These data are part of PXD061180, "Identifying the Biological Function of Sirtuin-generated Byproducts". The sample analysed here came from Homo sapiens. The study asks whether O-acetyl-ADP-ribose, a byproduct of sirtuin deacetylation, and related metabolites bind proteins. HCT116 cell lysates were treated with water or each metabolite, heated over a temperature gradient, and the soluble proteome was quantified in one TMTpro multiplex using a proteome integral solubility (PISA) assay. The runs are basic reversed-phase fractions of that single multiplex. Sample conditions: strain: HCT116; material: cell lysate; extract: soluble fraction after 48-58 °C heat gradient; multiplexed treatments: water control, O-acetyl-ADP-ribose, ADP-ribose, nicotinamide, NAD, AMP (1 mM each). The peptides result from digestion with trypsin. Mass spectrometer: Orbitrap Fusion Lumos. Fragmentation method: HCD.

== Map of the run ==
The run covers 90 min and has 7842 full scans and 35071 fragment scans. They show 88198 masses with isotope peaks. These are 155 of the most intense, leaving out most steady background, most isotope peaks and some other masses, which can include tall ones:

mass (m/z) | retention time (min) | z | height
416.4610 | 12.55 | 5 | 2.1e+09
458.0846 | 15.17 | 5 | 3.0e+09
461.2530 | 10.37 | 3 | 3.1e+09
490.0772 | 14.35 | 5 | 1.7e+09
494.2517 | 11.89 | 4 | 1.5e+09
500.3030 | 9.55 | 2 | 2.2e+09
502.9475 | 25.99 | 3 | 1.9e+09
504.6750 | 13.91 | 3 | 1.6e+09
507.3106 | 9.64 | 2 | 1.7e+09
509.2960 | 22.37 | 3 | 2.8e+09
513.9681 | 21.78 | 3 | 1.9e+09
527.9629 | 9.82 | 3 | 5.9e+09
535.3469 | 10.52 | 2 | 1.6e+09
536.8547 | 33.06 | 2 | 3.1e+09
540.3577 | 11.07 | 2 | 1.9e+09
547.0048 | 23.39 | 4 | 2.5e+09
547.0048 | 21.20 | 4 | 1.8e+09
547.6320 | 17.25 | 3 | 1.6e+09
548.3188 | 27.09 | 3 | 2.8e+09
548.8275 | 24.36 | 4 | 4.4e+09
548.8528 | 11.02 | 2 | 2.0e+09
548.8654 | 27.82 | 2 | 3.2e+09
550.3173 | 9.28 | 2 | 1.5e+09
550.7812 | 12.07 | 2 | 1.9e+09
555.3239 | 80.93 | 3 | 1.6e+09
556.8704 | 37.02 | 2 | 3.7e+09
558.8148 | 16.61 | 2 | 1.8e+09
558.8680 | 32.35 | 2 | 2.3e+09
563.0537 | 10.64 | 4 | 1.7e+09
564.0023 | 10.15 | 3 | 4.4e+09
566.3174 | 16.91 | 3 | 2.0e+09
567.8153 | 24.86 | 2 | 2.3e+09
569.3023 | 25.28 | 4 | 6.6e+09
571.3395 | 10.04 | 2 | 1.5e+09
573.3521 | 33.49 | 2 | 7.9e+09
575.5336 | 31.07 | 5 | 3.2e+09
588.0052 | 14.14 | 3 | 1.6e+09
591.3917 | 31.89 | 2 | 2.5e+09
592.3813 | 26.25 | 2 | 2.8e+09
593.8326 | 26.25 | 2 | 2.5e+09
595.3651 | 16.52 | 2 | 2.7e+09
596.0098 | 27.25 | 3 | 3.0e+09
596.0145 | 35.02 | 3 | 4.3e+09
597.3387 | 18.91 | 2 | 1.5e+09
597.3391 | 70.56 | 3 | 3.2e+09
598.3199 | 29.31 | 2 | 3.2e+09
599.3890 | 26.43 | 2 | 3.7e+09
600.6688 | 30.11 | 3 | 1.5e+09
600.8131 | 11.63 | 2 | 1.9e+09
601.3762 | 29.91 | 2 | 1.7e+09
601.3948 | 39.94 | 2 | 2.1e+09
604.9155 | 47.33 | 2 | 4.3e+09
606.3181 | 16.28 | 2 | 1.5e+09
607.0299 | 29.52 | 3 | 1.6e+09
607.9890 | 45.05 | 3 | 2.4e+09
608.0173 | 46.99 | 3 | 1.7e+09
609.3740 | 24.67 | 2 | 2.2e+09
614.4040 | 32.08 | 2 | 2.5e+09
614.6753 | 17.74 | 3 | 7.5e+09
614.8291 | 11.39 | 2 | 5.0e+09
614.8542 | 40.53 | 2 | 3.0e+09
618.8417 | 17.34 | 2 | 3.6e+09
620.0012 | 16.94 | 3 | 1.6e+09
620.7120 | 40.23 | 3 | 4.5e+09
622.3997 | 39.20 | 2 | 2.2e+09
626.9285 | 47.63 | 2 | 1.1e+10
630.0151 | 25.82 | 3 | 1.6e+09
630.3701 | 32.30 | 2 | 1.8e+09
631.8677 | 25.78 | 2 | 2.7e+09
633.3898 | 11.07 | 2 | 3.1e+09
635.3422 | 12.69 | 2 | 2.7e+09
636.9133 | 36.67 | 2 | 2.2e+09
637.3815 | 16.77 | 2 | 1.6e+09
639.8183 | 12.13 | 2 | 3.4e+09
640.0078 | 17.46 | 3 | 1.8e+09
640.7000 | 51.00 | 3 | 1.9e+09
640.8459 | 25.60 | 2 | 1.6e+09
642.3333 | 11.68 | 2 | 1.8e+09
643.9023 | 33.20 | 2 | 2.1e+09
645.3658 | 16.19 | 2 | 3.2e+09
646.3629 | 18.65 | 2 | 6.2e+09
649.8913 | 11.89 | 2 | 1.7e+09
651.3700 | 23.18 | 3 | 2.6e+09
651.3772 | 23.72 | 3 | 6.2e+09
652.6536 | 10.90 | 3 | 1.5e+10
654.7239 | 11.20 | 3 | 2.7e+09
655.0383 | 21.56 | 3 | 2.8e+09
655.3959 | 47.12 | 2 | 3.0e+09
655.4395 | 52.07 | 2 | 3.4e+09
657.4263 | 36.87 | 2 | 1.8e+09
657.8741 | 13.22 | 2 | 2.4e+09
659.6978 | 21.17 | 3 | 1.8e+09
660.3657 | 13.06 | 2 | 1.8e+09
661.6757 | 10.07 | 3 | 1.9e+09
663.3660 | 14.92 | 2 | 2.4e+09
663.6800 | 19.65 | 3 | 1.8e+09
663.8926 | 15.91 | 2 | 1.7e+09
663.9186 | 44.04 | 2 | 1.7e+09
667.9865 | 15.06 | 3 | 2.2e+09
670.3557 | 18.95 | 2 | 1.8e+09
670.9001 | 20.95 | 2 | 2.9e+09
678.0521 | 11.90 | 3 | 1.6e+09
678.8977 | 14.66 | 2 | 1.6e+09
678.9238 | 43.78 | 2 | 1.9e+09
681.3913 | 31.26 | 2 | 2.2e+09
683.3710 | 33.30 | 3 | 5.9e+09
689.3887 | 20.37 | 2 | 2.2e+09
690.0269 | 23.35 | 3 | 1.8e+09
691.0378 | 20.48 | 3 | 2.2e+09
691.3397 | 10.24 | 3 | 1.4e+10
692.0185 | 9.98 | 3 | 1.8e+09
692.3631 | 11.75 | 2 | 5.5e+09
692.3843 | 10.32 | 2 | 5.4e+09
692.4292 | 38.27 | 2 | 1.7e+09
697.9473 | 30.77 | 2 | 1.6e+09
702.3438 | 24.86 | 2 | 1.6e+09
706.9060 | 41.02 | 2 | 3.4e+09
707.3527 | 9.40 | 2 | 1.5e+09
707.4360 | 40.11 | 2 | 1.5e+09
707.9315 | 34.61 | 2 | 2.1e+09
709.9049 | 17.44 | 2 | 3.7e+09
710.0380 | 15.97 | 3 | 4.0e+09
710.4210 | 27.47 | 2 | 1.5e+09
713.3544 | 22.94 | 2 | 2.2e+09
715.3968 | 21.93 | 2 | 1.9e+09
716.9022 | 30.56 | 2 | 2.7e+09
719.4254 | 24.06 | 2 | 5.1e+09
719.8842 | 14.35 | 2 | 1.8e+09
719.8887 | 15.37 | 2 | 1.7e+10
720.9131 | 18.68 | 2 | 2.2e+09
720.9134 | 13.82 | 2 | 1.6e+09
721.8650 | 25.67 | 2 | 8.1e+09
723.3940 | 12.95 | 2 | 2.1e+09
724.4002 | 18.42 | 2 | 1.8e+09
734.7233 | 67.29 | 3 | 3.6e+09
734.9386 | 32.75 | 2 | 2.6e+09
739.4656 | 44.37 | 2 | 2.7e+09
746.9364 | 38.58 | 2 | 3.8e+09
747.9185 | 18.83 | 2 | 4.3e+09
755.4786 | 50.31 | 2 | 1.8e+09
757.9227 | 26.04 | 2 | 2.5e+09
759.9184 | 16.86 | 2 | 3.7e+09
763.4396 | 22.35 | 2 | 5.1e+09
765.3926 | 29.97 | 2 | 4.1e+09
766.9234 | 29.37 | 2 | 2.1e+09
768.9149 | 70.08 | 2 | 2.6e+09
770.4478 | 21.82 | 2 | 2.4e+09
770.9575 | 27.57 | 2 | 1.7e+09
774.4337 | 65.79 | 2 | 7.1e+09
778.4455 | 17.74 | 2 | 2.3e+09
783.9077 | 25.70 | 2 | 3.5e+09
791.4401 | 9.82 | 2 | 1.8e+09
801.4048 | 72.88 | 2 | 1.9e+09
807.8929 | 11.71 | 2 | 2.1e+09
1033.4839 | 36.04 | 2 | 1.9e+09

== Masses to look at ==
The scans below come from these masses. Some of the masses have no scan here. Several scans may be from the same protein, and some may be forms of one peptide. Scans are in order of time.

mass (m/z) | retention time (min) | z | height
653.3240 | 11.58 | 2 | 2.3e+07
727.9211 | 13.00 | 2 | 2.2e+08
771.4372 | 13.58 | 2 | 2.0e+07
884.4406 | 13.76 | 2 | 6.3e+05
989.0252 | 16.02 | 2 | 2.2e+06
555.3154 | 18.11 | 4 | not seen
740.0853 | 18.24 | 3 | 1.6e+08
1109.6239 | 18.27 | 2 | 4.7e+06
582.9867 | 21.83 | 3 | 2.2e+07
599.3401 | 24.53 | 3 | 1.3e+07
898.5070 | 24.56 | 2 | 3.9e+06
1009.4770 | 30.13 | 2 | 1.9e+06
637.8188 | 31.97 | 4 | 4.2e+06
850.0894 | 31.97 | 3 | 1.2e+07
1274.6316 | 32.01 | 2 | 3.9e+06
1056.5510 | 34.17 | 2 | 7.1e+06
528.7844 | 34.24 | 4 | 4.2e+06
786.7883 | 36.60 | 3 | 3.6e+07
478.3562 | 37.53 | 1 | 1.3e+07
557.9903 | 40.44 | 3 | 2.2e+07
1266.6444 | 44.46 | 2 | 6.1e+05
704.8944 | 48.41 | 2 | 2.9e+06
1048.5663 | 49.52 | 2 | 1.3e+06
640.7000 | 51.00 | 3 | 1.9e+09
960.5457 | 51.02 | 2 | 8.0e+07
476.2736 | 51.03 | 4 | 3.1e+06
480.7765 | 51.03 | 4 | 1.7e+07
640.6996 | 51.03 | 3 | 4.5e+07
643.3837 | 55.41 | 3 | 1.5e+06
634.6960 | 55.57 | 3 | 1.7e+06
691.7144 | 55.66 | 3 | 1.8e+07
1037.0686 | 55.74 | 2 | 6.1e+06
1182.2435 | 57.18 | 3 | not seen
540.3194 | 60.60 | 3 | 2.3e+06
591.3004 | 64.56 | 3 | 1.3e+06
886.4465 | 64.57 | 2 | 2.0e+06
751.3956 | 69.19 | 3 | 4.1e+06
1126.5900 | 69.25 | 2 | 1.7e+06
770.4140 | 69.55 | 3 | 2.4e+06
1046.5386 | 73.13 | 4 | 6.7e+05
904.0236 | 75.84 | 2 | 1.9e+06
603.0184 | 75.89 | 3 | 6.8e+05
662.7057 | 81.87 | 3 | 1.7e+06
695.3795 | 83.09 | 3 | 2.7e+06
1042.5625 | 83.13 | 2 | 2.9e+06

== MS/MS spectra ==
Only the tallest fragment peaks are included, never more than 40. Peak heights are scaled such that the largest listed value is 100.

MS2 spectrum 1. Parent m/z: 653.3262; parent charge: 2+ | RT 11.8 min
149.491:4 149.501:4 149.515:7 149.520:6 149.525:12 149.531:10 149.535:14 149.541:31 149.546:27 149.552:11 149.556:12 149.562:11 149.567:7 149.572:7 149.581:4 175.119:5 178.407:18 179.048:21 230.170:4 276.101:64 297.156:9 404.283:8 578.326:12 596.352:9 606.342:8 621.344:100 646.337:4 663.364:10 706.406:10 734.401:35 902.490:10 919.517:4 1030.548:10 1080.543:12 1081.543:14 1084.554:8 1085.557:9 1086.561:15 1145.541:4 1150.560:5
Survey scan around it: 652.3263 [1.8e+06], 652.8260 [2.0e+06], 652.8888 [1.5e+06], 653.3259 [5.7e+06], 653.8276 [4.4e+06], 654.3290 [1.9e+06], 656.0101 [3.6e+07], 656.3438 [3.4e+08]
Possible peptides: {"[TMTpro]-VSDGAPAQPC[Carbamidomethyl]": 0.99}
Ions assigned: y2 (276.10), b5 (734.40), y1 (179.05), a5 (706.41), b7 (902.49), b4 (663.36), b8 (1030.55), int. PAQ (297.16), b1 (404.28), b3 (606.34)

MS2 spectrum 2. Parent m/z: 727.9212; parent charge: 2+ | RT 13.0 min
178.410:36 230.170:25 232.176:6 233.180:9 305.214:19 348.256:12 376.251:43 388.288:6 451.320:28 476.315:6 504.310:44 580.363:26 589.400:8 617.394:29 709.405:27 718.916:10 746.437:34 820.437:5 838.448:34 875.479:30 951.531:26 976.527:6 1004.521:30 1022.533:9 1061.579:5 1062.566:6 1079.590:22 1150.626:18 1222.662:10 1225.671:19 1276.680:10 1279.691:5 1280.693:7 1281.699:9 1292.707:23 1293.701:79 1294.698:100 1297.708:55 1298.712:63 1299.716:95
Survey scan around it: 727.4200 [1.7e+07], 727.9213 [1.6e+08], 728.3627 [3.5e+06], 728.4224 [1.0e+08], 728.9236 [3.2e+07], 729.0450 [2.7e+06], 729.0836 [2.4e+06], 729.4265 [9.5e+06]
Possible peptides: {"[TMTpro]-AQIEEEK[TMTpro]": 0.50, "[TMTpro]-AQLEEEK[TMTpro]": 0.50}
The I/L forms fit the peaks equally well.
Ions assigned (first sequence): b2 (504.31), b1 (376.25), y4 (838.45), b4 (746.44), b6 (1004.52), b5 (875.48), b3 (617.39), y1 (451.32), y3 (709.41), y5 (951.53), y2 (580.36), y6 (1079.59), cleaved tag (305.21), a1 (348.26), p-H2O++ (718.92), a3 (589.40), y6-NH3 (1062.57), a2 (476.32), a6 (976.53), y4-H2O (820.44), y6-H2O (1061.58)

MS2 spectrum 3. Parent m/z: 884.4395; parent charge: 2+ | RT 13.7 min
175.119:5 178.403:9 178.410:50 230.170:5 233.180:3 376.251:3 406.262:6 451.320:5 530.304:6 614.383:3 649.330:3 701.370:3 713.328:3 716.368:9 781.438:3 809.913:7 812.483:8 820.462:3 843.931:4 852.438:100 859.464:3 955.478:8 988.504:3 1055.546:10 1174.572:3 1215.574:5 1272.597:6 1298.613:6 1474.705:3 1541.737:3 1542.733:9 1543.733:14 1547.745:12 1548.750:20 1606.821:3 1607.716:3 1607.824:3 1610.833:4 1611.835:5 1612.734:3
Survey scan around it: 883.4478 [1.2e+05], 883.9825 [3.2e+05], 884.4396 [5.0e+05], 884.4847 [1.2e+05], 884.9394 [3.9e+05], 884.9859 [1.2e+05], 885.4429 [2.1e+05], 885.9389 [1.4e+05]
Possible peptides: {"[TMTpro]-TM[Oxidation]C[Carbamidomethyl]PIEGEGNIAR": 0.90}
Ions assigned: p-CH4SO++ (852.44), y10 (1055.55), y7 (716.37), y12-CH4SO (1298.61), b1 (406.26), y5 (530.30), y1 (175.12), y11 (1215.57), b3 (713.33), b8-CH4SO (1174.57), b3-CH4SO (649.33), b6-CH4SO (988.50), b5-CH4SO (859.46)

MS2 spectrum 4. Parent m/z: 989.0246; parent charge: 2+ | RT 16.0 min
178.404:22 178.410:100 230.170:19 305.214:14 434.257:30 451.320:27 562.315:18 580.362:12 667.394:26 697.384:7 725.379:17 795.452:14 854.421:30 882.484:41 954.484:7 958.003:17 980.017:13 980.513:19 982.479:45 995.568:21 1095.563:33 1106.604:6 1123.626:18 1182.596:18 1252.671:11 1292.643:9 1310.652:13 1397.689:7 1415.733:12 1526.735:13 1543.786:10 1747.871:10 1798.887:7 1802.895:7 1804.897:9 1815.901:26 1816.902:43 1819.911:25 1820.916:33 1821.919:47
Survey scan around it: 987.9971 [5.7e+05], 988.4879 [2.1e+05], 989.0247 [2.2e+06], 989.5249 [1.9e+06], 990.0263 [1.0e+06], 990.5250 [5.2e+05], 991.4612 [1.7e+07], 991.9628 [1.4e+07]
Possible peptides: {"[TMTpro]-EQYEQLSQSEK[TMTpro]": 0.99}
Ions assigned: b5 (982.48), y5 (882.48), b6 (1095.56), b1 (434.26), b4 (854.42), y1 (451.32), y3 (667.39), y6 (995.57), p-NH3++ (980.51), b2 (562.32), b7 (1182.60), y7 (1123.63), b3 (725.38), cleaved tag (305.21), y4 (795.45), p-H2O++ (980.02), b10 (1526.74), b8 (1310.65), y2 (580.36), y9 (1415.73), y8 (1252.67), y10 (1543.79), b8-H2O (1292.64), b9 (1397.69), a5 (954.48), a3 (697.38), y7-NH3 (1106.60)

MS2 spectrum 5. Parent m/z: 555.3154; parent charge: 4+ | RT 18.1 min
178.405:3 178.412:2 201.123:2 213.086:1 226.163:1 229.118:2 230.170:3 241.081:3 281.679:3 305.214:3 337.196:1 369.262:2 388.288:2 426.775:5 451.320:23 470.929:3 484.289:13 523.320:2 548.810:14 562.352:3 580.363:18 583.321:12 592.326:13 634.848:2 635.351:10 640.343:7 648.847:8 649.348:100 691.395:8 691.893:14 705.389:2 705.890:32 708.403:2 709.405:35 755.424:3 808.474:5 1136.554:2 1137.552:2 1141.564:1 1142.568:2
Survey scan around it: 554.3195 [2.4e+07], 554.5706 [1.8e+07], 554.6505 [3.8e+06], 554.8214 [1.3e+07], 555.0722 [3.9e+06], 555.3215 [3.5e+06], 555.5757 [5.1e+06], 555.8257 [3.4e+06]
Possible peptides: {"[TMTpro]-K[TMTpro]DDESNLVEEK[TMTpro]": 0.99}
Ions assigned: b6++ (649.35), y3 (709.41), b7++ (705.89), y1 (451.32), y2 (580.36), b4++ (548.81), b3++ (484.29), b5++ (592.33), b5-H2O++ (583.32), y3-H2O (691.40), b6-H2O++ (640.34), b2++ (426.78), y4 (808.47), y2-H2O (562.35), b8++ (755.42), y2-H2O++ (281.68), cleaved tag (305.21), b1++ (369.26), int. VE (229.12), int. VE-CO (201.12), y1++ (226.16)

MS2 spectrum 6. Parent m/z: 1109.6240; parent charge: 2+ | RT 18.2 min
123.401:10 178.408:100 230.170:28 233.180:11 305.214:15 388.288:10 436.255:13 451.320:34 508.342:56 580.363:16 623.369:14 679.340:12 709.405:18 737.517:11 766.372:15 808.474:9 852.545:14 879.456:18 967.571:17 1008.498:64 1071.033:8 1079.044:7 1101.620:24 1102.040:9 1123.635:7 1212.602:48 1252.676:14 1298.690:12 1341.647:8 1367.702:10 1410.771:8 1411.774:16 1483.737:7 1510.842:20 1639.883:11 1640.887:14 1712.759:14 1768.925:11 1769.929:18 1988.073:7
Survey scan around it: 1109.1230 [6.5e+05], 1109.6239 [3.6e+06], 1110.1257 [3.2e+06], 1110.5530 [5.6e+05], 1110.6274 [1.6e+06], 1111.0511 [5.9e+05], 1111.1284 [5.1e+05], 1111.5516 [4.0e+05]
The same neutral mass as scan 5, at another charge and at about the same time. Shared peaks include that scan's y1, y2, y3 and y4.
Possible peptides: {"[TMTpro]-K[TMTpro]DDESNLVEEK[TMTpro]": 0.99}
Ions assigned: y1 (451.32), y3 (709.41), b3 (967.57), y2 (580.36), cleaved tag (305.21), b2 (852.55), b1 (737.52), y4 (808.47), b7 (1410.77)

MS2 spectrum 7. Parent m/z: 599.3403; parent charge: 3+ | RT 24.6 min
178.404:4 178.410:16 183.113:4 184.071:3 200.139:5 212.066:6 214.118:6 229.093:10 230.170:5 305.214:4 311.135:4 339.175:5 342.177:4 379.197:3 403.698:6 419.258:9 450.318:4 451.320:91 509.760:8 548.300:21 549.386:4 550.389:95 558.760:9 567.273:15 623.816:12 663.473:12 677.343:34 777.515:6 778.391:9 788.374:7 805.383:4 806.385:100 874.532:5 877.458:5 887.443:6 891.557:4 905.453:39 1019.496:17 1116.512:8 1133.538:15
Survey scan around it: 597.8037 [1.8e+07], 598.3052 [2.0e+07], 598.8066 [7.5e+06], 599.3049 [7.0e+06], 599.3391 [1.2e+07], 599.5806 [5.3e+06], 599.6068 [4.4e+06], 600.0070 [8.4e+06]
Possible peptides: {"[TMTpro]-NEEEVNNLVK[TMTpro]": 0.99}
Ions assigned: b4 (806.39), y2 (550.39), y1 (451.32), b5 (905.45), b3 (677.34), b2 (548.30), b6 (1019.50), b7 (1133.54), y3 (663.47), int. NN (229.09), a4 (778.39), b1 (419.26), b7-NH3 (1116.51), b4-H2O (788.37), y4 (777.52), int. VN (214.12), b5-H2O (887.44), a5 (877.46), y5-NH3 (874.53), cleaved tag (305.21), int. NNL (342.18), y5 (891.56)

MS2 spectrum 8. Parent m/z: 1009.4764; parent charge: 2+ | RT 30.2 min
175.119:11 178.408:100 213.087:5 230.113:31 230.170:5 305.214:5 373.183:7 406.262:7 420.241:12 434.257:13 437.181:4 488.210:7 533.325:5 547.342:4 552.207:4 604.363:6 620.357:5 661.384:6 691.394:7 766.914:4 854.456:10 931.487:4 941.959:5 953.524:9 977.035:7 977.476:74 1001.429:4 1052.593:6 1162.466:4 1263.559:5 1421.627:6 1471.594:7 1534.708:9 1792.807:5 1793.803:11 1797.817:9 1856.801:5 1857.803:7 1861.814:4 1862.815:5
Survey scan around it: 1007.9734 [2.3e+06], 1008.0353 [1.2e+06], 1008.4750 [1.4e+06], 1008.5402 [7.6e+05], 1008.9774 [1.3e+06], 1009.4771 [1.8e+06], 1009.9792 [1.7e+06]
Possible peptides: {"[TMTpro]-DLSAYVVNNADDM[Oxidation]DR": 0.99}
Ions assigned: p-CH4SO++ (977.48), b1 (420.24), y1 (175.12), b5 (854.46), b6 (953.52), y14-CH4SO (1534.71), y4-CH4SO (488.21), y3-CH4SO (373.18), b4 (691.39), y13-CH4SO (1421.63), b7 (1052.59), b3 (620.36), b2 (533.33), cleaved tag (305.21), y11-CH4SO (1263.56), y9-CH4SO (1001.43), y4 (552.21), y3 (437.18)

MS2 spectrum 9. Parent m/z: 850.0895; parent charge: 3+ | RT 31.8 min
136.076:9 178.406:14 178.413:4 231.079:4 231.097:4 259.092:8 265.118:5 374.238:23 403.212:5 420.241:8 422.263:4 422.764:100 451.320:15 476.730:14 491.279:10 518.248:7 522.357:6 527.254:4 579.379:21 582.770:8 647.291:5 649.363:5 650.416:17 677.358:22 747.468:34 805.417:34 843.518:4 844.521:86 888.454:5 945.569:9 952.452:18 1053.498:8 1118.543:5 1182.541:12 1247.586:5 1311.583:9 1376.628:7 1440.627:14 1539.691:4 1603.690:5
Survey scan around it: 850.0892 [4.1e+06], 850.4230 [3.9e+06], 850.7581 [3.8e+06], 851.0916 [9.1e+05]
Possible peptides: {"[TMTpro]-DAWQM[Oxidation]TEEEYTPPAGAK[TMTpro]": 0.99}
Ions assigned: y6++ (422.76), y6 (844.52), b4 (805.42), y5 (747.47), y5++ (374.24), b3 (677.36), y3 (579.38), b5 (952.45), y4 (650.42), y1 (451.32), b9 (1440.63), b7 (1182.54), b2 (491.28), Y immonium (136.08), y7 (945.57), b8 (1311.58), b6 (1053.50), int. EE (259.09), b1 (420.24), b9-CH4SO (1376.63), y2 (522.36), b7-CH4SO (1118.54), b10 (1603.69), a3 (649.36), b5-CH4SO (888.45), int. YT (265.12), b8-CH4SO (1247.59), b10-CH4SO (1539.69), int. TE (231.10)

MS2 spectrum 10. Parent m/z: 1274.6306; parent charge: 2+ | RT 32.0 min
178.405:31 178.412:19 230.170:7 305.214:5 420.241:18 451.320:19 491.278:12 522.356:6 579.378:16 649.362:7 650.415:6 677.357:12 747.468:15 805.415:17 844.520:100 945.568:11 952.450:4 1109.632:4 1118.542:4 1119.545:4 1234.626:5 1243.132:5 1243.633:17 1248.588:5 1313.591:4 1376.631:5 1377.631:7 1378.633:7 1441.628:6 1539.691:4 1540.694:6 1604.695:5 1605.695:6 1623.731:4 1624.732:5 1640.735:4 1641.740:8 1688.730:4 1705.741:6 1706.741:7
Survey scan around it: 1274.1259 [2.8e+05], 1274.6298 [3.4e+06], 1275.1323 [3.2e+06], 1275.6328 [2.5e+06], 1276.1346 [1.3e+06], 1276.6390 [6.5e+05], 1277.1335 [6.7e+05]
The same neutral mass as scan 9, in a different charge state and at about the same time. The peaks in common include that scan's b5, y1, y2, y3, y4, y5, y6 and y7.
Possible peptides: {"[TMTpro]-DAWQM[Oxidation]TEEEYTPPAGAK[TMTpro]": 0.99}
Ions assigned: y6 (844.52), y1 (451.32), b1 (420.24), b4 (805.42), y3 (579.38), y5 (747.47), b2 (491.28), b3 (677.36), y7 (945.57), b11-CH4SO M+1 (1641.74), b9-CH4SO M+2 (1378.63), a3 (649.36), b9-CH4SO M+1 (1377.63), y2 (522.36), b10-CH4SO M+1 (1540.69), y4 (650.42), cleaved tag (305.21), b9-CH4SO (1376.63), b7-CH4SO M+1 (1119.55), b11-CH4SO (1640.74), b7-CH4SO (1118.54), b10-CH4SO (1539.69), b5 (952.45)

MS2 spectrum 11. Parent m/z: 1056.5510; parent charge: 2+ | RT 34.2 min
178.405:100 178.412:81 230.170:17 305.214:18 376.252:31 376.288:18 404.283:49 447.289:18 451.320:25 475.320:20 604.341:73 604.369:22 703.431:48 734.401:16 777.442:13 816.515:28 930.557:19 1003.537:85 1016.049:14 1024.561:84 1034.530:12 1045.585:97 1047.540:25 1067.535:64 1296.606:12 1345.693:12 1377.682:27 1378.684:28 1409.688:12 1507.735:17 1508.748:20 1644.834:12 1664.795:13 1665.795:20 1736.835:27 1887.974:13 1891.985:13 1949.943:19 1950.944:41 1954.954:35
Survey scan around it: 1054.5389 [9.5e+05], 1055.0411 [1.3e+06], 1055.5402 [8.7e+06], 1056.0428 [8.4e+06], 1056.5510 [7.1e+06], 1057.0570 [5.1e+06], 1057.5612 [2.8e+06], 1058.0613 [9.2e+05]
Possible peptides: {"[TMTpro]-VAEVLNDPENM[Oxidation]EK[TMTpro]": 0.90}
Ions assigned: b7 (1045.59), y6-CH4SO (1003.54), p-CH4SO++ (1024.56), y6 (1067.54), b1 (404.28), b4 (703.43), b5 (816.52), y1 (451.32), b2 (475.32), y10 (1508.75), b6 (930.56), a1 (376.29), cleaved tag (305.21), y4-CH4SO (777.44), y9-CH4SO (1345.69), y12-CH4SO (1644.83), y9 (1409.69), y8 (1296.61)

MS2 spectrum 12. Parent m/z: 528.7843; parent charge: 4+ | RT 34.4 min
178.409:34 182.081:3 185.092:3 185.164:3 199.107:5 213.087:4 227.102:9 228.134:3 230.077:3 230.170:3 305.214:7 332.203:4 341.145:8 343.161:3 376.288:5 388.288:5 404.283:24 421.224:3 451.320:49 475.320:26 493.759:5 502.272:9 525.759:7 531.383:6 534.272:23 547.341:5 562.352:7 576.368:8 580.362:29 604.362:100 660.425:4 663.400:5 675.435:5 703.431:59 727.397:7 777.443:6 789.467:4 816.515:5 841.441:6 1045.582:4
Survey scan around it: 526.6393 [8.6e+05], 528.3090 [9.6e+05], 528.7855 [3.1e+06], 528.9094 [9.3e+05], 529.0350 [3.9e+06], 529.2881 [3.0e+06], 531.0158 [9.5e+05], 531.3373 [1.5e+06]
Same neutral mass as scan 11, at another charge and at about the same time. The peaks in common include scan 11's b1, b2, b4, b5, b7 and y1.
Possible peptides: {"[TMTpro]-VAEVLNDPENM[Oxidation]EK[TMTpro]": 0.99}
Ions assigned: b3 (604.36), b4 (703.43), y1 (451.32), y2 (580.36), b2 (475.32), b1 (404.28), y6++ (534.27), y6-CH4SO++ (502.27), int. PE (227.10), a3 (576.37), int. PEN (341.15), y6-NH3++ (525.76), y2-H2O (562.35), y3 (727.40), cleaved tag (305.21), y4-CH4SO (777.44), y4 (841.44), a1 (376.29), y3-CH4SO (663.40), int. PE-CO (199.11), a4 (675.44), b5 (816.52), int. DP (213.09), b7 (1045.58), int. LN (228.13), int. LND (343.16), y4++ (421.22), int. ND (230.08), int. DP-CO (185.09)

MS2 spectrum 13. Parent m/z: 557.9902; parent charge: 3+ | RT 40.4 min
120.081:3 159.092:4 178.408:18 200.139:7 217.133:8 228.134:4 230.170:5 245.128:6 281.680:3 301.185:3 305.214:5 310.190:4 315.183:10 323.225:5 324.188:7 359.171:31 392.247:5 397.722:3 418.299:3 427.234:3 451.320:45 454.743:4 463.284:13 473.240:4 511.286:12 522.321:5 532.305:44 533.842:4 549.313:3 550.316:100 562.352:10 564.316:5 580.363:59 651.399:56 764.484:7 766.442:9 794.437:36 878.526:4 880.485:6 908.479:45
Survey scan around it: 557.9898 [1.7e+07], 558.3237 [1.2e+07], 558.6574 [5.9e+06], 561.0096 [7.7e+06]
Possible peptides: {"[TMTpro]-SASPFNLAEK[TMTpro]": 0.99}
Ions assigned: b3 (550.32), y2 (580.36), y3 (651.40), y1 (451.32), b6 (908.48), b3-H2O (532.31), b5 (794.44), int. PFN (359.17), b2 (463.28), y2-H2O (562.35), a5 (766.44), int. PF-CO (217.13), int. NL-CO (200.14), y4 (764.48), int. PF (245.13), a6 (880.49), b1 (392.25), cleaved tag (305.21), a3 (522.32), y5 (878.53), int. NL (228.13), y2-H2O++ (281.68), F immonium (120.08)

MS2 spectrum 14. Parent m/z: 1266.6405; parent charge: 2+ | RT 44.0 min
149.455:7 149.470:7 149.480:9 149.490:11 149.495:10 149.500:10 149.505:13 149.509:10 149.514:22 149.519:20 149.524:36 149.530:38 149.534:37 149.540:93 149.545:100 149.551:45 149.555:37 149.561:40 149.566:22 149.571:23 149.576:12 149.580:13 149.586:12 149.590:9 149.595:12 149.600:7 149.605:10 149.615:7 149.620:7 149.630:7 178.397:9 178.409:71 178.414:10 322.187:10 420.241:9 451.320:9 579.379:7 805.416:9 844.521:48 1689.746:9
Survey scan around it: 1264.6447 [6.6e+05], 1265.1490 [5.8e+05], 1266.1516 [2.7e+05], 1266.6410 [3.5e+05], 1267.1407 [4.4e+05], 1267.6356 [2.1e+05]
Possible peptides: {"[TMTpro]-DAWQMTEEEYTPPAGAK[TMTpro]": 0.45, "something else": 0.55}
Ions assigned: y6 (844.52), b4 (805.42), b1 (420.24), y1 (451.32), y3 (579.38)

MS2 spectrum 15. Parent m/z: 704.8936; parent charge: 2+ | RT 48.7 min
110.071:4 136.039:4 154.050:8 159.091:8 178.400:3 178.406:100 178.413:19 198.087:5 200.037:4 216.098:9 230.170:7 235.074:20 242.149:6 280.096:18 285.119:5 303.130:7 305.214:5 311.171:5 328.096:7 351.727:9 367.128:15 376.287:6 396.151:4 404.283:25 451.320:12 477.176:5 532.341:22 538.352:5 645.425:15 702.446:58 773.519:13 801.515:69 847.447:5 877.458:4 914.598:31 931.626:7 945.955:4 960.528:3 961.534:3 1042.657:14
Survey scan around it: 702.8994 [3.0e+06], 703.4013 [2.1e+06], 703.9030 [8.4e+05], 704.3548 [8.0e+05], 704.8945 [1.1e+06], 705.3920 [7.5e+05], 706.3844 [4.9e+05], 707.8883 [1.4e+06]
Possible peptides: {"[TMTpro]-VQLGVLQSM[Oxidation]N": 0.99}
Ions assigned: b5 (801.52), b4 (702.45), b6 (914.60), b1 (404.28), b2 (532.34), int. SM[Oxidation] (235.07), y2 (280.10), y3 (367.13), b3 (645.43), b7 (1042.66), a5 (773.52), y2-CH4SO (216.10), y3-CH4SO (303.13), int. QL (242.15), a1 (376.29), cleaved tag (305.21), y4-H2O (477.18)

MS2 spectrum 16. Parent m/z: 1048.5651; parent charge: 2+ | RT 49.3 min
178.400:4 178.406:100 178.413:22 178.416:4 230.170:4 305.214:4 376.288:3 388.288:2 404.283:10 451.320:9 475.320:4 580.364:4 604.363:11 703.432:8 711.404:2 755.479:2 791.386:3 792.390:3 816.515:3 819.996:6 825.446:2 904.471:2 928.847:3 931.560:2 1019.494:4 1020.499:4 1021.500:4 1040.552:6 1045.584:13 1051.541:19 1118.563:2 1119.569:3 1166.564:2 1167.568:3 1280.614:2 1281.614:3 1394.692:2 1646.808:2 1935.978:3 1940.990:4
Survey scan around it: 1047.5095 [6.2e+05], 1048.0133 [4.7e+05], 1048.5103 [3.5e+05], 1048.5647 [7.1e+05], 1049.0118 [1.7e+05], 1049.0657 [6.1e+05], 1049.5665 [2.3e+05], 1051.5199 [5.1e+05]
Against scan 11, the neutral mass is about 15.97 Da lighter. Shared peaks include that scan's b1, b2, b4, b5, b7 and y1. Moved by the same mass: scan 11's y6 to 1051.54, y8 to 1280.61.
Possible peptides: {"[TMTpro]-VAEVLNDPENMEK[TMTpro]": 0.99}
Ions assigned: y6 (1051.54), b7 (1045.58), b3 (604.36), b1 (404.28), y1 (451.32), b4 (703.43), cleaved tag (305.21), y2 (580.36), b2 (475.32), b5 (816.52), a1 (376.29), y8 M+1 (1281.61), y7 M+1 (1167.57), y3 (711.40), y8 (1280.61), y7 (1166.56), y4 (825.45)

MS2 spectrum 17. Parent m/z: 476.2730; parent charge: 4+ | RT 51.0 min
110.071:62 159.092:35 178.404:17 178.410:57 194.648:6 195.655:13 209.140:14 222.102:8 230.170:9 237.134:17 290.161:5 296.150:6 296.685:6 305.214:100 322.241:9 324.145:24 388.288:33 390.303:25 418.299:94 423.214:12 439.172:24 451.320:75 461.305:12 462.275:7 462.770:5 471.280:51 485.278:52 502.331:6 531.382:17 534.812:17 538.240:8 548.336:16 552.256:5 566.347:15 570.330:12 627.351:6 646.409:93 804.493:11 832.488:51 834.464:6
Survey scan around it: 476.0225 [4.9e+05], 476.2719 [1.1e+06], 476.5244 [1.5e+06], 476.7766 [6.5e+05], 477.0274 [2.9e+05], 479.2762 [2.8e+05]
Possible peptides: {"[TMTpro]-ILDWHVANT[Dehydrated]DK[TMTpro]": 0.65, "[TMTpro]-ILDWHVANTD[Dehydrated]K[TMTpro]": 0.20}
Same sequence; the site is what is uncertain.
Ions assigned (first sequence): cleaved tag (305.21), b1 (418.30), b3 (646.41), y1 (451.32), H immonium (110.07), b5++ (485.28), b4 (832.49), W immonium (159.09), a1 (390.30), int. DWH (439.17), int. WH (324.15), b6++ (534.81), b2 (531.38), int. HV (237.13), y2-H2O (548.34), y2 (566.35), int. HV-CO (209.14), int. WHV (423.21), b7++ (570.33), a4 (804.49), int. DWHV (538.24), y5 (834.46), b8++ (627.35), int. WH-CO (296.15), int. LDWH (552.26)

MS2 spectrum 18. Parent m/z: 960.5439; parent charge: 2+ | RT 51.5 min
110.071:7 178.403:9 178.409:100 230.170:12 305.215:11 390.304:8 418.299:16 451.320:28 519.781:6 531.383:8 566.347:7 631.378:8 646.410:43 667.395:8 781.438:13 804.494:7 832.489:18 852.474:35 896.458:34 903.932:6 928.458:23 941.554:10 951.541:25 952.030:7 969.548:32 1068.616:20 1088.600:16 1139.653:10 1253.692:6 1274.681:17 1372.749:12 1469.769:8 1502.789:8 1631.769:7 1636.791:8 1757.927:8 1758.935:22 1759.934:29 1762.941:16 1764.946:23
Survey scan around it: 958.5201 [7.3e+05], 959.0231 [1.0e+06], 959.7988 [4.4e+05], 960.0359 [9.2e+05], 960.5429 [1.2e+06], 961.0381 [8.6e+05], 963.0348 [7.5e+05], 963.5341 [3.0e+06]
Possible peptides: {"[TMTpro]-ILDWHVANTDK[TMTpro]": 0.99}
Ions assigned: b3 (646.41), y5 (852.47), b5 (969.55), y1 (451.32), y6 (951.54), b6 (1068.62), b4 (832.49), y8 (1274.68), b1 (418.30), y7 (1088.60), y4 (781.44), cleaved tag (305.22), a5 (941.55), b7 (1139.65), y10 (1502.79), y3 (667.40), b10 (1469.77), a1 (390.30), b2 (531.38), H immonium (110.07), y2 (566.35), p-NH3++ (952.03), a4 (804.49), b8 (1253.69)

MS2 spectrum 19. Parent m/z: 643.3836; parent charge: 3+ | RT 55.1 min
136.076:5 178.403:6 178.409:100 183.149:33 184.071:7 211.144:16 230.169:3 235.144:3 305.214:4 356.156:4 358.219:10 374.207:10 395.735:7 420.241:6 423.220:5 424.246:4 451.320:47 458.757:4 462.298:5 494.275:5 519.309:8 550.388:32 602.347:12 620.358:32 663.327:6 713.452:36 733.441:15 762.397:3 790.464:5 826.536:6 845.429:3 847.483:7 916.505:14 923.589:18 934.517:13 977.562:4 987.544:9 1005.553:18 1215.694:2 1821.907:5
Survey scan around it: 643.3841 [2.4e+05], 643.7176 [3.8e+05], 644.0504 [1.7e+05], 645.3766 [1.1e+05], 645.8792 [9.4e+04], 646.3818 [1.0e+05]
Possible peptides: {"[TMTpro]-DVTIGGSAPIYVK[TMTpro]": 0.99}
Ions assigned: y1 (451.32), y3 (713.45), int. PI-CO (183.15), y2 (550.39), b3 (620.36), b8 (1005.55), y5 (923.59), int. PI (211.14), b4 (733.44), b7-H2O (916.51), b7 (934.52), b3-H2O (602.35), int. PIY (374.21), b8-H2O (987.54), b2 (519.31), b6 (847.48), b1 (420.24), y4 (826.54), b5 (790.46), Y immonium (136.08), y5++ (462.30), a8 (977.56), cleaved tag (305.21), b10 (1215.69)

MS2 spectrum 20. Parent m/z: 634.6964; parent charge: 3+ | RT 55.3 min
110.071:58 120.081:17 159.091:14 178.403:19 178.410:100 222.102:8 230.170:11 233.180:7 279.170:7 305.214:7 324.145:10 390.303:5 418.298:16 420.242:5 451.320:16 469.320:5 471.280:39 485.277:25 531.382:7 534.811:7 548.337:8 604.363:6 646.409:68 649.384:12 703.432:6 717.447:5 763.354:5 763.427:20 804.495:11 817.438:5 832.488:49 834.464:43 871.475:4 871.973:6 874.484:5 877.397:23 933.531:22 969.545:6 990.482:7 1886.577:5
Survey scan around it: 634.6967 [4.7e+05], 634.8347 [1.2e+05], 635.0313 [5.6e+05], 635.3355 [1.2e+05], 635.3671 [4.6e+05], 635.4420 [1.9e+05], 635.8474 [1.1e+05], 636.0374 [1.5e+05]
Relative to scan 18, the neutral mass is about 18.01 Da lighter. Shared peaks include that scan's b1, b2, b3, b4, b5 and y1. Moved by the same mass: that scan's y2 to 548.34, y3 to 649.38, y4 to 763.43, y5 to 834.46, y6 to 933.53.
Possible peptides: {"[TMTpro]-ILDWHVANTD[Dehydrated]K[TMTpro]": 0.80, "[TMTpro]-ILDWHVANT[Dehydrated]DK[TMTpro]": 0.10}
Same sequence; the site is what is uncertain.
Ions assigned (first sequence): b3 (646.41), H immonium (110.07), b4 (832.49), y5 (834.46), b5++ (485.28), y6 (933.53), y4 (763.43), b1 (418.30), y1 (451.32), W immonium (159.09), y3 (649.38), a4 (804.50), int. WH (324.15), y2 (548.34), b6++ (534.81), b2 (531.38), cleaved tag (305.21), b5 (969.55), y5-NH3 (817.44), a1 (390.30)

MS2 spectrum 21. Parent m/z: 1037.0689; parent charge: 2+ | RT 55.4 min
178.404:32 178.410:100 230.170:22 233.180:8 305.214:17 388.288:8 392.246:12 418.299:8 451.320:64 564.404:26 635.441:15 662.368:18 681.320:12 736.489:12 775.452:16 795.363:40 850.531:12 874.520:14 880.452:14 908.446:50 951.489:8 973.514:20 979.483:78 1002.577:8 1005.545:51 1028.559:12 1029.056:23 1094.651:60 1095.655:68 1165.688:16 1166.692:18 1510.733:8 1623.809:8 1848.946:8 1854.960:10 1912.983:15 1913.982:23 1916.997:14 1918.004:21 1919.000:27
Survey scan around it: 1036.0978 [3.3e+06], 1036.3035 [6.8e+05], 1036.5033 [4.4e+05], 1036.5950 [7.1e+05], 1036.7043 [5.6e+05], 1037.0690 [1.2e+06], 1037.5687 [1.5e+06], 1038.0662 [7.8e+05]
Possible peptides: {"[TMTpro]-SC[Carbamidomethyl]ENLAPFNTALK[TMTpro]": 0.99}
Ions assigned: b6 (979.48), y7 M+1 (1095.66), y1 (451.32), y7 (1094.65), b5 (908.45), b4 (795.36), y2 (564.40), p-NH3++ M+1 (1029.06), y8 M+1 (1166.69), cleaved tag (305.21), y8 (1165.69), y3 (635.44), a5 (880.45), p-NH3++ (1028.56), y4 (736.49), b1 (392.25), b3 (681.32), y5 (850.53), a6 (951.49)

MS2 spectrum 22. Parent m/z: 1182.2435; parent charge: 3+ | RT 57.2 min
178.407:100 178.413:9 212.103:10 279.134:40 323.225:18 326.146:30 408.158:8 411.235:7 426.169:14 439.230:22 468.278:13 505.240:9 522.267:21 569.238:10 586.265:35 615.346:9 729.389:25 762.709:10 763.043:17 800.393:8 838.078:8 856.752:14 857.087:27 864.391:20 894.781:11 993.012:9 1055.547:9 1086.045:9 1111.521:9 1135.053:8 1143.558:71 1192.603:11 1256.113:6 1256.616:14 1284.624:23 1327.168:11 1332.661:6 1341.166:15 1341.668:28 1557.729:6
Possible peptides: unknown

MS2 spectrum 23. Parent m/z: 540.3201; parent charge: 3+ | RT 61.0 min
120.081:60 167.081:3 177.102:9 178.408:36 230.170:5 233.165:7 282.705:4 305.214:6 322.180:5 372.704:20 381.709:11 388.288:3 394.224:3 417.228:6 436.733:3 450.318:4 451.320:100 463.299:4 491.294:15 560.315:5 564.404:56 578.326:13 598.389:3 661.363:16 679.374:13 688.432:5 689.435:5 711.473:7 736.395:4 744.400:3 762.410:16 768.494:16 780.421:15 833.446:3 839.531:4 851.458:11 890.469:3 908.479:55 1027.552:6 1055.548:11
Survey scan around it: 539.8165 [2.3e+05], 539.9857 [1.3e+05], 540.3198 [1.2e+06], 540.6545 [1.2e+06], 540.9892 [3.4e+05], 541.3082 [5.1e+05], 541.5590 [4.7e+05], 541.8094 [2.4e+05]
Possible peptides: {"[TMTpro]-WSTTAGFLK[TMTpro]": 0.99}
Ions assigned: y1 (451.32), F immonium (120.08), y2 (564.40), b6 (908.48), b4-H2O (762.41), y4 (768.49), b3-H2O (661.36), b1 (491.29), b4 (780.42), b2 (578.33), b3 (679.37), b5 (851.46), b7 (1055.55), y3 (711.47), cleaved tag (305.21), a7 (1027.55), b2-H2O (560.32), y2++ (282.71), a1 (463.30), y5 (839.53), b5-H2O (833.45), b6-H2O (890.47)

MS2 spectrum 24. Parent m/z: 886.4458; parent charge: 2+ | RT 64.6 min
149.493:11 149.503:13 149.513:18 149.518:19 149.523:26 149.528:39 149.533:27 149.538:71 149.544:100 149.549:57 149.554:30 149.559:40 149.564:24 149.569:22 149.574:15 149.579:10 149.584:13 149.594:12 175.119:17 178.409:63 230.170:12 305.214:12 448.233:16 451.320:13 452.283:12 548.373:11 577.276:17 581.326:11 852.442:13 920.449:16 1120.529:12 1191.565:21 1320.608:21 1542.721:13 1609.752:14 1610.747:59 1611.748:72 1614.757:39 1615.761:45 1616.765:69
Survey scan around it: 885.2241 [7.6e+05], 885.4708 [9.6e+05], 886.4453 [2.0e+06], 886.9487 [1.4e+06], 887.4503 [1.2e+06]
Possible peptides: {"[TMTpro]-FEAAETLEEAAMR": 0.90}
Ions assigned: y11 (1191.57), y12 (1320.61), y5 (577.28), y1 (175.12), y8 (920.45), y4 (448.23), b5 (852.44), y10 (1120.53), b1 (452.28), cleaved tag (305.21), b2 (581.33)

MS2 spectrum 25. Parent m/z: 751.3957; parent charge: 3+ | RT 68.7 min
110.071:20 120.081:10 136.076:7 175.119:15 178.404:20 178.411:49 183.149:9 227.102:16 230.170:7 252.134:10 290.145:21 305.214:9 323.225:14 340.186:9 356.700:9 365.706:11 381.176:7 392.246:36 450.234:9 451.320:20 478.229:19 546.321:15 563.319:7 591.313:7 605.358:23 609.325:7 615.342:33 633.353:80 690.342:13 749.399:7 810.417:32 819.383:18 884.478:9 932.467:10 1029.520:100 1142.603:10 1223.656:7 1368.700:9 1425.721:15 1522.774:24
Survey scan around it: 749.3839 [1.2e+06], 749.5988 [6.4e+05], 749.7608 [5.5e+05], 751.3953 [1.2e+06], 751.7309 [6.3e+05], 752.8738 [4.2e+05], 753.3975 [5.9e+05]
Possible peptides: {"[TMTpro]-SPGSPPGPELPIETALDDR": 0.99}
Ions assigned: y9 (1029.52), b4 (633.35), b1 (392.25), b4-H2O (615.34), y15++ (810.42), y14 (1522.77), a4 (605.36), y2 (290.15), int. PPGPE (478.23), y7 (819.38), int. PE (227.10), y13 (1425.72), y1 (175.12), b3 (546.32), y6 (690.34), y10 (1142.60), y8 (932.47), int. PPG (252.13), int. PEL (340.19), cleaved tag (305.21), b7 (884.48), y12 (1368.70), int. PPGPEL (591.31), b10 (1223.66), int. PGPE (381.18)

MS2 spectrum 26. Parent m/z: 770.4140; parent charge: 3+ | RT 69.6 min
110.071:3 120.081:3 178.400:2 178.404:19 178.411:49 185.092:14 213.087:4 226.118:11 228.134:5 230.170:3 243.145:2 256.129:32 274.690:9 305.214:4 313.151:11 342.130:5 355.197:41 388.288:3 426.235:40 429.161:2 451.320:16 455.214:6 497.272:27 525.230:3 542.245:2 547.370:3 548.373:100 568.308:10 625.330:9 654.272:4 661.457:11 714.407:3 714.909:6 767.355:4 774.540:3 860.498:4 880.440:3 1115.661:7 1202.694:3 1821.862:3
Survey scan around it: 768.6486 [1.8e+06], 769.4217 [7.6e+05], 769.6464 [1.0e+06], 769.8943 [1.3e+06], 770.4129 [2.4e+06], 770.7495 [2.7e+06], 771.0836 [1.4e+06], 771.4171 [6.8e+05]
Possible peptides: {"[Acetyl]-AAAVAAAGAGEPQSPDELLPK[TMTpro]": 0.99}
Ions assigned: y2 (548.37), b4 (355.20), b5 (426.24), b3 (256.13), b6 (497.27), y1 (451.32), b2 (185.09), y3 (661.46), int. PQS (313.15), int. PQ (226.12), b7 (568.31), b8 (625.33), y2++ (274.69), y7 (1115.66), int. PDEL (455.21), a3 (228.13), int. PDE (342.13), int. PD (213.09), int. PQSPDE (654.27), cleaved tag (305.21), y4 (774.54), y8 (1202.69), int. PQSPD (525.23), y10++ (714.41), int. SPDE (429.16)

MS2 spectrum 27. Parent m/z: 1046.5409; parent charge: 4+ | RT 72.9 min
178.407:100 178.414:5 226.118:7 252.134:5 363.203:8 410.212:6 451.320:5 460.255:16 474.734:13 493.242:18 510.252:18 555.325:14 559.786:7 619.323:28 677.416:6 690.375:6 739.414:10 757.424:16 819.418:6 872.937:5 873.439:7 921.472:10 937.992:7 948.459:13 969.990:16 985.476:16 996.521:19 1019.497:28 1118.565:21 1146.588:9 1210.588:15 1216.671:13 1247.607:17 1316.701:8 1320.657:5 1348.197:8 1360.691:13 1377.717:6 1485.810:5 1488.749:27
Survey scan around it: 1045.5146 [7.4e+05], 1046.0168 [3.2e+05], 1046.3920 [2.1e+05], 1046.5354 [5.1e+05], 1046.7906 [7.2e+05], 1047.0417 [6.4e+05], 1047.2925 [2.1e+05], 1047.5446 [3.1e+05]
Possible peptides: {"[TMTpro]-QQEEEAVELQPPPPAPLSPPPPAPTAPQPPGDPLM[Oxidation]SR": 0.90}
Ions assigned: b6 (1019.50), y5 (619.32), b10 (1488.75), b7 (1118.57), y9++ (493.24), b8 (1247.61), int. PPPPA (460.26), y19++ (969.99), y9 (985.48), y11 (1210.59), y5-CH4SO (555.33), b9 (1360.69), b5 (948.46), y18++ (921.47), y11-CH4SO (1146.59), y27++ (1348.20), int. PPPA (363.20), y17++ M+1 (873.44), int. QP (226.12), y19-CH4SO++ (937.99), b3 (690.38), b4 (819.42), y17++ (872.94), int. PPG (252.13)

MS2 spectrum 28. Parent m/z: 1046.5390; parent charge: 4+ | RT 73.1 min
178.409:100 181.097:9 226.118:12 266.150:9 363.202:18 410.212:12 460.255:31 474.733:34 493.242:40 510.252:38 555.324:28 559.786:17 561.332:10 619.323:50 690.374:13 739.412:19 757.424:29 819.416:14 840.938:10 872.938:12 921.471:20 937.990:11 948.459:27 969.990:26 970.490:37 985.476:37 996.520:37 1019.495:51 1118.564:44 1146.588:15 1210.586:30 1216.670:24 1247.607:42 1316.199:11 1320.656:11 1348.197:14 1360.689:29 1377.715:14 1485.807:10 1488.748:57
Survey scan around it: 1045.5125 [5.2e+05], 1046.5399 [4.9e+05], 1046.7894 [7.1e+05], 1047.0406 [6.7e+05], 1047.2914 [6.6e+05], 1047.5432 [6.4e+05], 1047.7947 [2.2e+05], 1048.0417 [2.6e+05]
Same precursor as scan 27 and at about the same time. Shared peaks include scan 27's y5, y9, y9++, y11, y17++, y18++, y19++ and y27++.
Possible peptides: {"[TMTpro]-QQEEEAVELQPPPPAPLSPPPPAPTAPQPPGDPLM[Oxidation]SR": 0.90}
Ions assigned: b10 (1488.75), b6 (1019.50), y5 (619.32), b7 (1118.56), b8 (1247.61), y9++ (493.24), y9 (985.48), y19++ M+1 (970.49), int. PPPPA (460.26), y11 (1210.59), b9 (1360.69), y5-CH4SO (555.32), b5 (948.46), y19++ (969.99), y18++ (921.47), int. PPPA (363.20), y11-CH4SO (1146.59), y27++ (1348.20), b4 (819.42), b3 (690.37), y17++ (872.94), int. QP (226.12), y19-CH4SO++ (937.99), y27-CH4SO++ (1316.20), b2 (561.33), y17-CH4SO++ (840.94), int. PPA (266.15)

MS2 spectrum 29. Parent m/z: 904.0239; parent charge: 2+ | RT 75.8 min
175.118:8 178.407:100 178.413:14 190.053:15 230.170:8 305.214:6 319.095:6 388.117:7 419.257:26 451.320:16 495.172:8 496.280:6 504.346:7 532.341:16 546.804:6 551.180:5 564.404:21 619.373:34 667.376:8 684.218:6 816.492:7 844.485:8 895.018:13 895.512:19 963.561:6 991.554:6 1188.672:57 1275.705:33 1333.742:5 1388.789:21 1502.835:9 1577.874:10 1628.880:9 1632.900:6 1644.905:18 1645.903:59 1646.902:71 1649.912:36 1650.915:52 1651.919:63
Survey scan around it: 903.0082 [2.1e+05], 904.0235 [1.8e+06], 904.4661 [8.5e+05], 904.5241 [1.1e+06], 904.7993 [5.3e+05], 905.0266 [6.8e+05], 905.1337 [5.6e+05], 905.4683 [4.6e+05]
Possible peptides: {"[TMTpro]-NLSPQFTQLLVSR": 0.99}
Ions assigned: y10 (1188.67), b3 (619.37), y11 (1275.71), b1 (419.26), y12 (1388.79), p-NH3++ (895.51), b2 (532.34), p-H2O++ (895.02), b5 (844.49), y1 (175.12), y7 (816.49), a2 (504.35), cleaved tag (305.21), y8 (963.56), b6 (991.55), b9 (1333.74)

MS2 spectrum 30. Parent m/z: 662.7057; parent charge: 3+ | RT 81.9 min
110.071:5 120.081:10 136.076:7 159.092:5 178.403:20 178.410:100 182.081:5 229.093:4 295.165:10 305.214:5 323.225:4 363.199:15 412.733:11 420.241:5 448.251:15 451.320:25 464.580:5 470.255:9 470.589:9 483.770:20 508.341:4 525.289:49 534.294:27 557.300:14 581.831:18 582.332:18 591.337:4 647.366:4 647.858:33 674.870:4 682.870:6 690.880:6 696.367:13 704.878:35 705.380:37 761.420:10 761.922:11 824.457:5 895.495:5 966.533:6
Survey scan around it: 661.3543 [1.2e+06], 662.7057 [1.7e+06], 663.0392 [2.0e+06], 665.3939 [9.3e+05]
Possible peptides: {"[TMTpro]-DHPAVAATLNNLAVLY": 0.99}
Ions assigned: b8-H2O++ (525.29), b11++ M+1 (705.38), b11++ (704.88), b10++ (647.86), b8++ (534.29), b7++ (483.77), b9-H2O++ M+1 (582.33), b9-H2O++ (581.83), b6++ (448.25), b4++ (363.20), b2 (557.30), b11-NH3++ (696.37), b12++ M+1 (761.92), b5++ (412.73), y2 (295.17), b12++ (761.42), Y immonium (136.08), b7 (966.53), b1 (420.24), H immonium (110.07), b5 (824.46), cleaved tag (305.21), b6 (895.50), y1 (182.08), int. NN (229.09)

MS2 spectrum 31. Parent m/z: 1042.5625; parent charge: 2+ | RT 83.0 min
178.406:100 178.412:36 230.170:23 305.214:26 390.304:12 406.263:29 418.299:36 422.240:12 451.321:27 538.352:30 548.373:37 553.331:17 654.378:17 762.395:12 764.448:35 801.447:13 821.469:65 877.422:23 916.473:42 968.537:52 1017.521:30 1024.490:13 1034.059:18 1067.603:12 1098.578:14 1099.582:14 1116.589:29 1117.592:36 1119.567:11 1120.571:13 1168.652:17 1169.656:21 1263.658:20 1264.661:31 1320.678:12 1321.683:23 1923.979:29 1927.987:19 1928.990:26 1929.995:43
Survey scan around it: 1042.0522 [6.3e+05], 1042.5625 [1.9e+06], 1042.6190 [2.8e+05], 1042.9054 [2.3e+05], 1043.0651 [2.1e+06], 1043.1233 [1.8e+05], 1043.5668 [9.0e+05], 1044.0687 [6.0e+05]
Possible peptides: {"[TMTpro]-TFTFDTVFGPESK[TMTpro]": 0.99}
Ions assigned: y5 (821.47), y6 (968.54), b5 (916.47), b7 M+1 (1117.59), y4 (764.45), b6 (1017.52), y2 (538.35), b1 (406.26), b7 (1116.59), y1 (451.32), cleaved tag (305.21), y8 M+1 (1169.66), b8 (1263.66), p-NH3++ (1034.06), b2 (553.33), b3 (654.38), y8 (1168.65), b7-H2O M+1 (1099.58), b7-H2O (1098.58), b4 (801.45), b9 (1320.68), y7 (1067.60)

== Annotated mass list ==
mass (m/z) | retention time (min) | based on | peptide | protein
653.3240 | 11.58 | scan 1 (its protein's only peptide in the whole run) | [TMTpro]-VSDGAPAQPC[Carbamidomethyl] | PER1 (rests on one peptide)
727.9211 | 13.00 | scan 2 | [TMTpro]-AQIEEEK[TMTpro] (I or L uncertain) | KLC1 (or a close relative)
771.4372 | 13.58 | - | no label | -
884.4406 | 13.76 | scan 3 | [TMTpro]-TM[Oxidation]C[Carbamidomethyl]PIEGEGNIAR | AIMP2
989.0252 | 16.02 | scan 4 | [TMTpro]-EQYEQLSQSEK[TMTpro] | PARD3
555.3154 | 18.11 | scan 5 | [TMTpro]-K[TMTpro]DDESNLVEEK[TMTpro] | KLC1
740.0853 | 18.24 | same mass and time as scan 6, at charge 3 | [TMTpro]-K[TMTpro]DDESNLVEEK[TMTpro] | KLC1
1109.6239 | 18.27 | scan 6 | [TMTpro]-K[TMTpro]DDESNLVEEK[TMTpro] | KLC1
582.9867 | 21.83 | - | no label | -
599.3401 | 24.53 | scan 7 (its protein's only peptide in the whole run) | [TMTpro]-NEEEVNNLVK[TMTpro] | PECR (rests on one peptide)
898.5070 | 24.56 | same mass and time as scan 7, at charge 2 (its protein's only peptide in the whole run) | [TMTpro]-NEEEVNNLVK[TMTpro] | PECR (rests on one peptide)
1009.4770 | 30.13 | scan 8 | [TMTpro]-DLSAYVVNNADDM[Oxidation]DR | KIF3A
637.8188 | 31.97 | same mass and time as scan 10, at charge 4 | [TMTpro]-DAWQM[Oxidation]TEEEYTPPAGAK[TMTpro] | ECPAS
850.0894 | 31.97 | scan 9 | [TMTpro]-DAWQM[Oxidation]TEEEYTPPAGAK[TMTpro] | ECPAS
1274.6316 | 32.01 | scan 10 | [TMTpro]-DAWQM[Oxidation]TEEEYTPPAGAK[TMTpro] | ECPAS
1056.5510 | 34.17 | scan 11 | [TMTpro]-VAEVLNDPENM[Oxidation]EK[TMTpro] | KLC1
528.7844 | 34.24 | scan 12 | [TMTpro]-VAEVLNDPENM[Oxidation]EK[TMTpro] | KLC1
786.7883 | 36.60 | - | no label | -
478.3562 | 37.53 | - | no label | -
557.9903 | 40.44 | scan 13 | [TMTpro]-SASPFNLAEK[TMTpro] | ECPAS
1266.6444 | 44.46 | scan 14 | [TMTpro]-DAWQMTEEEYTPPAGAK[TMTpro] (only a guess) | ECPAS, if the peptide is right
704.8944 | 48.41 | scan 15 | [TMTpro]-VQLGVLQSM[Oxidation]N | ECPAS
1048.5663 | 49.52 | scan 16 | [TMTpro]-VAEVLNDPENMEK[TMTpro] | KLC1
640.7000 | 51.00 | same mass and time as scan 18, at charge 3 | [TMTpro]-ILDWHVANTDK[TMTpro] | TALDO1
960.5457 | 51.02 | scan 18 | [TMTpro]-ILDWHVANTDK[TMTpro] | TALDO1
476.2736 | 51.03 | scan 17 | [TMTpro]-ILDWHVANT[Dehydrated]DK[TMTpro] (site uncertain) | TALDO1
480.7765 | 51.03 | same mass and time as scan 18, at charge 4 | [TMTpro]-ILDWHVANTDK[TMTpro] | TALDO1
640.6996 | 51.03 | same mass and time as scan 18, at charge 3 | [TMTpro]-ILDWHVANTDK[TMTpro] | TALDO1
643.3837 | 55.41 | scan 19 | [TMTpro]-DVTIGGSAPIYVK[TMTpro] | PARD3
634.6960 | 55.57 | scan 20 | [TMTpro]-ILDWHVANTD[Dehydrated]K[TMTpro] (site uncertain) | TALDO1
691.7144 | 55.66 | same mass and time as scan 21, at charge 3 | [TMTpro]-SC[Carbamidomethyl]ENLAPFNTALK[TMTpro] | AIMP2
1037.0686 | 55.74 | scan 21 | [TMTpro]-SC[Carbamidomethyl]ENLAPFNTALK[TMTpro] | AIMP2
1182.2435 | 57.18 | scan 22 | no label | -
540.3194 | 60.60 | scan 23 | [TMTpro]-WSTTAGFLK[TMTpro] | PARD3
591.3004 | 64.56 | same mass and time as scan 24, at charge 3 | [TMTpro]-FEAAETLEEAAMR | KLC1
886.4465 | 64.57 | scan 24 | [TMTpro]-FEAAETLEEAAMR | KLC1
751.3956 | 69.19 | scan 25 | [TMTpro]-SPGSPPGPELPIETALDDR | PARD3
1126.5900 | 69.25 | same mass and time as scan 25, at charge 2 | [TMTpro]-SPGSPPGPELPIETALDDR | PARD3
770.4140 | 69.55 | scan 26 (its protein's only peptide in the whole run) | [Acetyl]-AAAVAAAGAGEPQSPDELLPK[TMTpro] | TOMM22 (rests on one peptide)
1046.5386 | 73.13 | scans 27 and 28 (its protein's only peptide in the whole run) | [TMTpro]-QQEEEAVELQPPPPAPLSPPPPAPTAPQPPGDPLM[Oxidation]SR | PPP1R18 (rests on one peptide)
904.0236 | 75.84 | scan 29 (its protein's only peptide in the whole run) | [TMTpro]-NLSPQFTQLLVSR | PEF1 (rests on one peptide)
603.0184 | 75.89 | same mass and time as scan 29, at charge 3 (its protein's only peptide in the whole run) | [TMTpro]-NLSPQFTQLLVSR | PEF1 (rests on one peptide)
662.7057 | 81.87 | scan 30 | [TMTpro]-DHPAVAATLNNLAVLY | KLC1 (or a close relative)
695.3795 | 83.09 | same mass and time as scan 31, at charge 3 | [TMTpro]-TFTFDTVFGPESK[TMTpro] | KIF3A
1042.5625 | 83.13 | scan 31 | [TMTpro]-TFTFDTVFGPESK[TMTpro] | KIF3A

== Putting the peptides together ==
- Scans 2, 5, 6, 11, 12, 16, 24 and 30: 5 peptides of Kinesin light chain 1 (KLC1, Q07866). These scans cover residues 58-68, 139-145, 292-307, 480-492 and 506-518 of its 573 residues. 2 of the peptides could also come from a close relative.
- Scans 3 and 21: 2 peptides of Aminoacyl tRNA synthase complex-interacting multifunctional protein 2 (AIMP2, Q13155). These scans cover residues 203-215 and 305-317 of its 320 residues.
- Scans 4, 19, 23 and 25: 4 peptides of Partitioning defective 3 homolog (PARD3, Q8TEW0). These scans cover residues 173-181, 364-374, 479-491 and 692-710 of its 1356 residues.
- Scans 8 and 31: 2 peptides of Kinesin-like protein KIF3A (KIF3A, Q9Y496). These scans cover residues 60-72 and 183-197 of its 699 residues.
- Scans 9, 10, 13 and 15: 3 peptides of Proteasome adapter and scaffold protein ECM29 (ECPAS, Q5VYK3). These scans cover residues 157-166, 918-934 and 1732-1741 of its 1845 residues. Scan 14 may belong here too.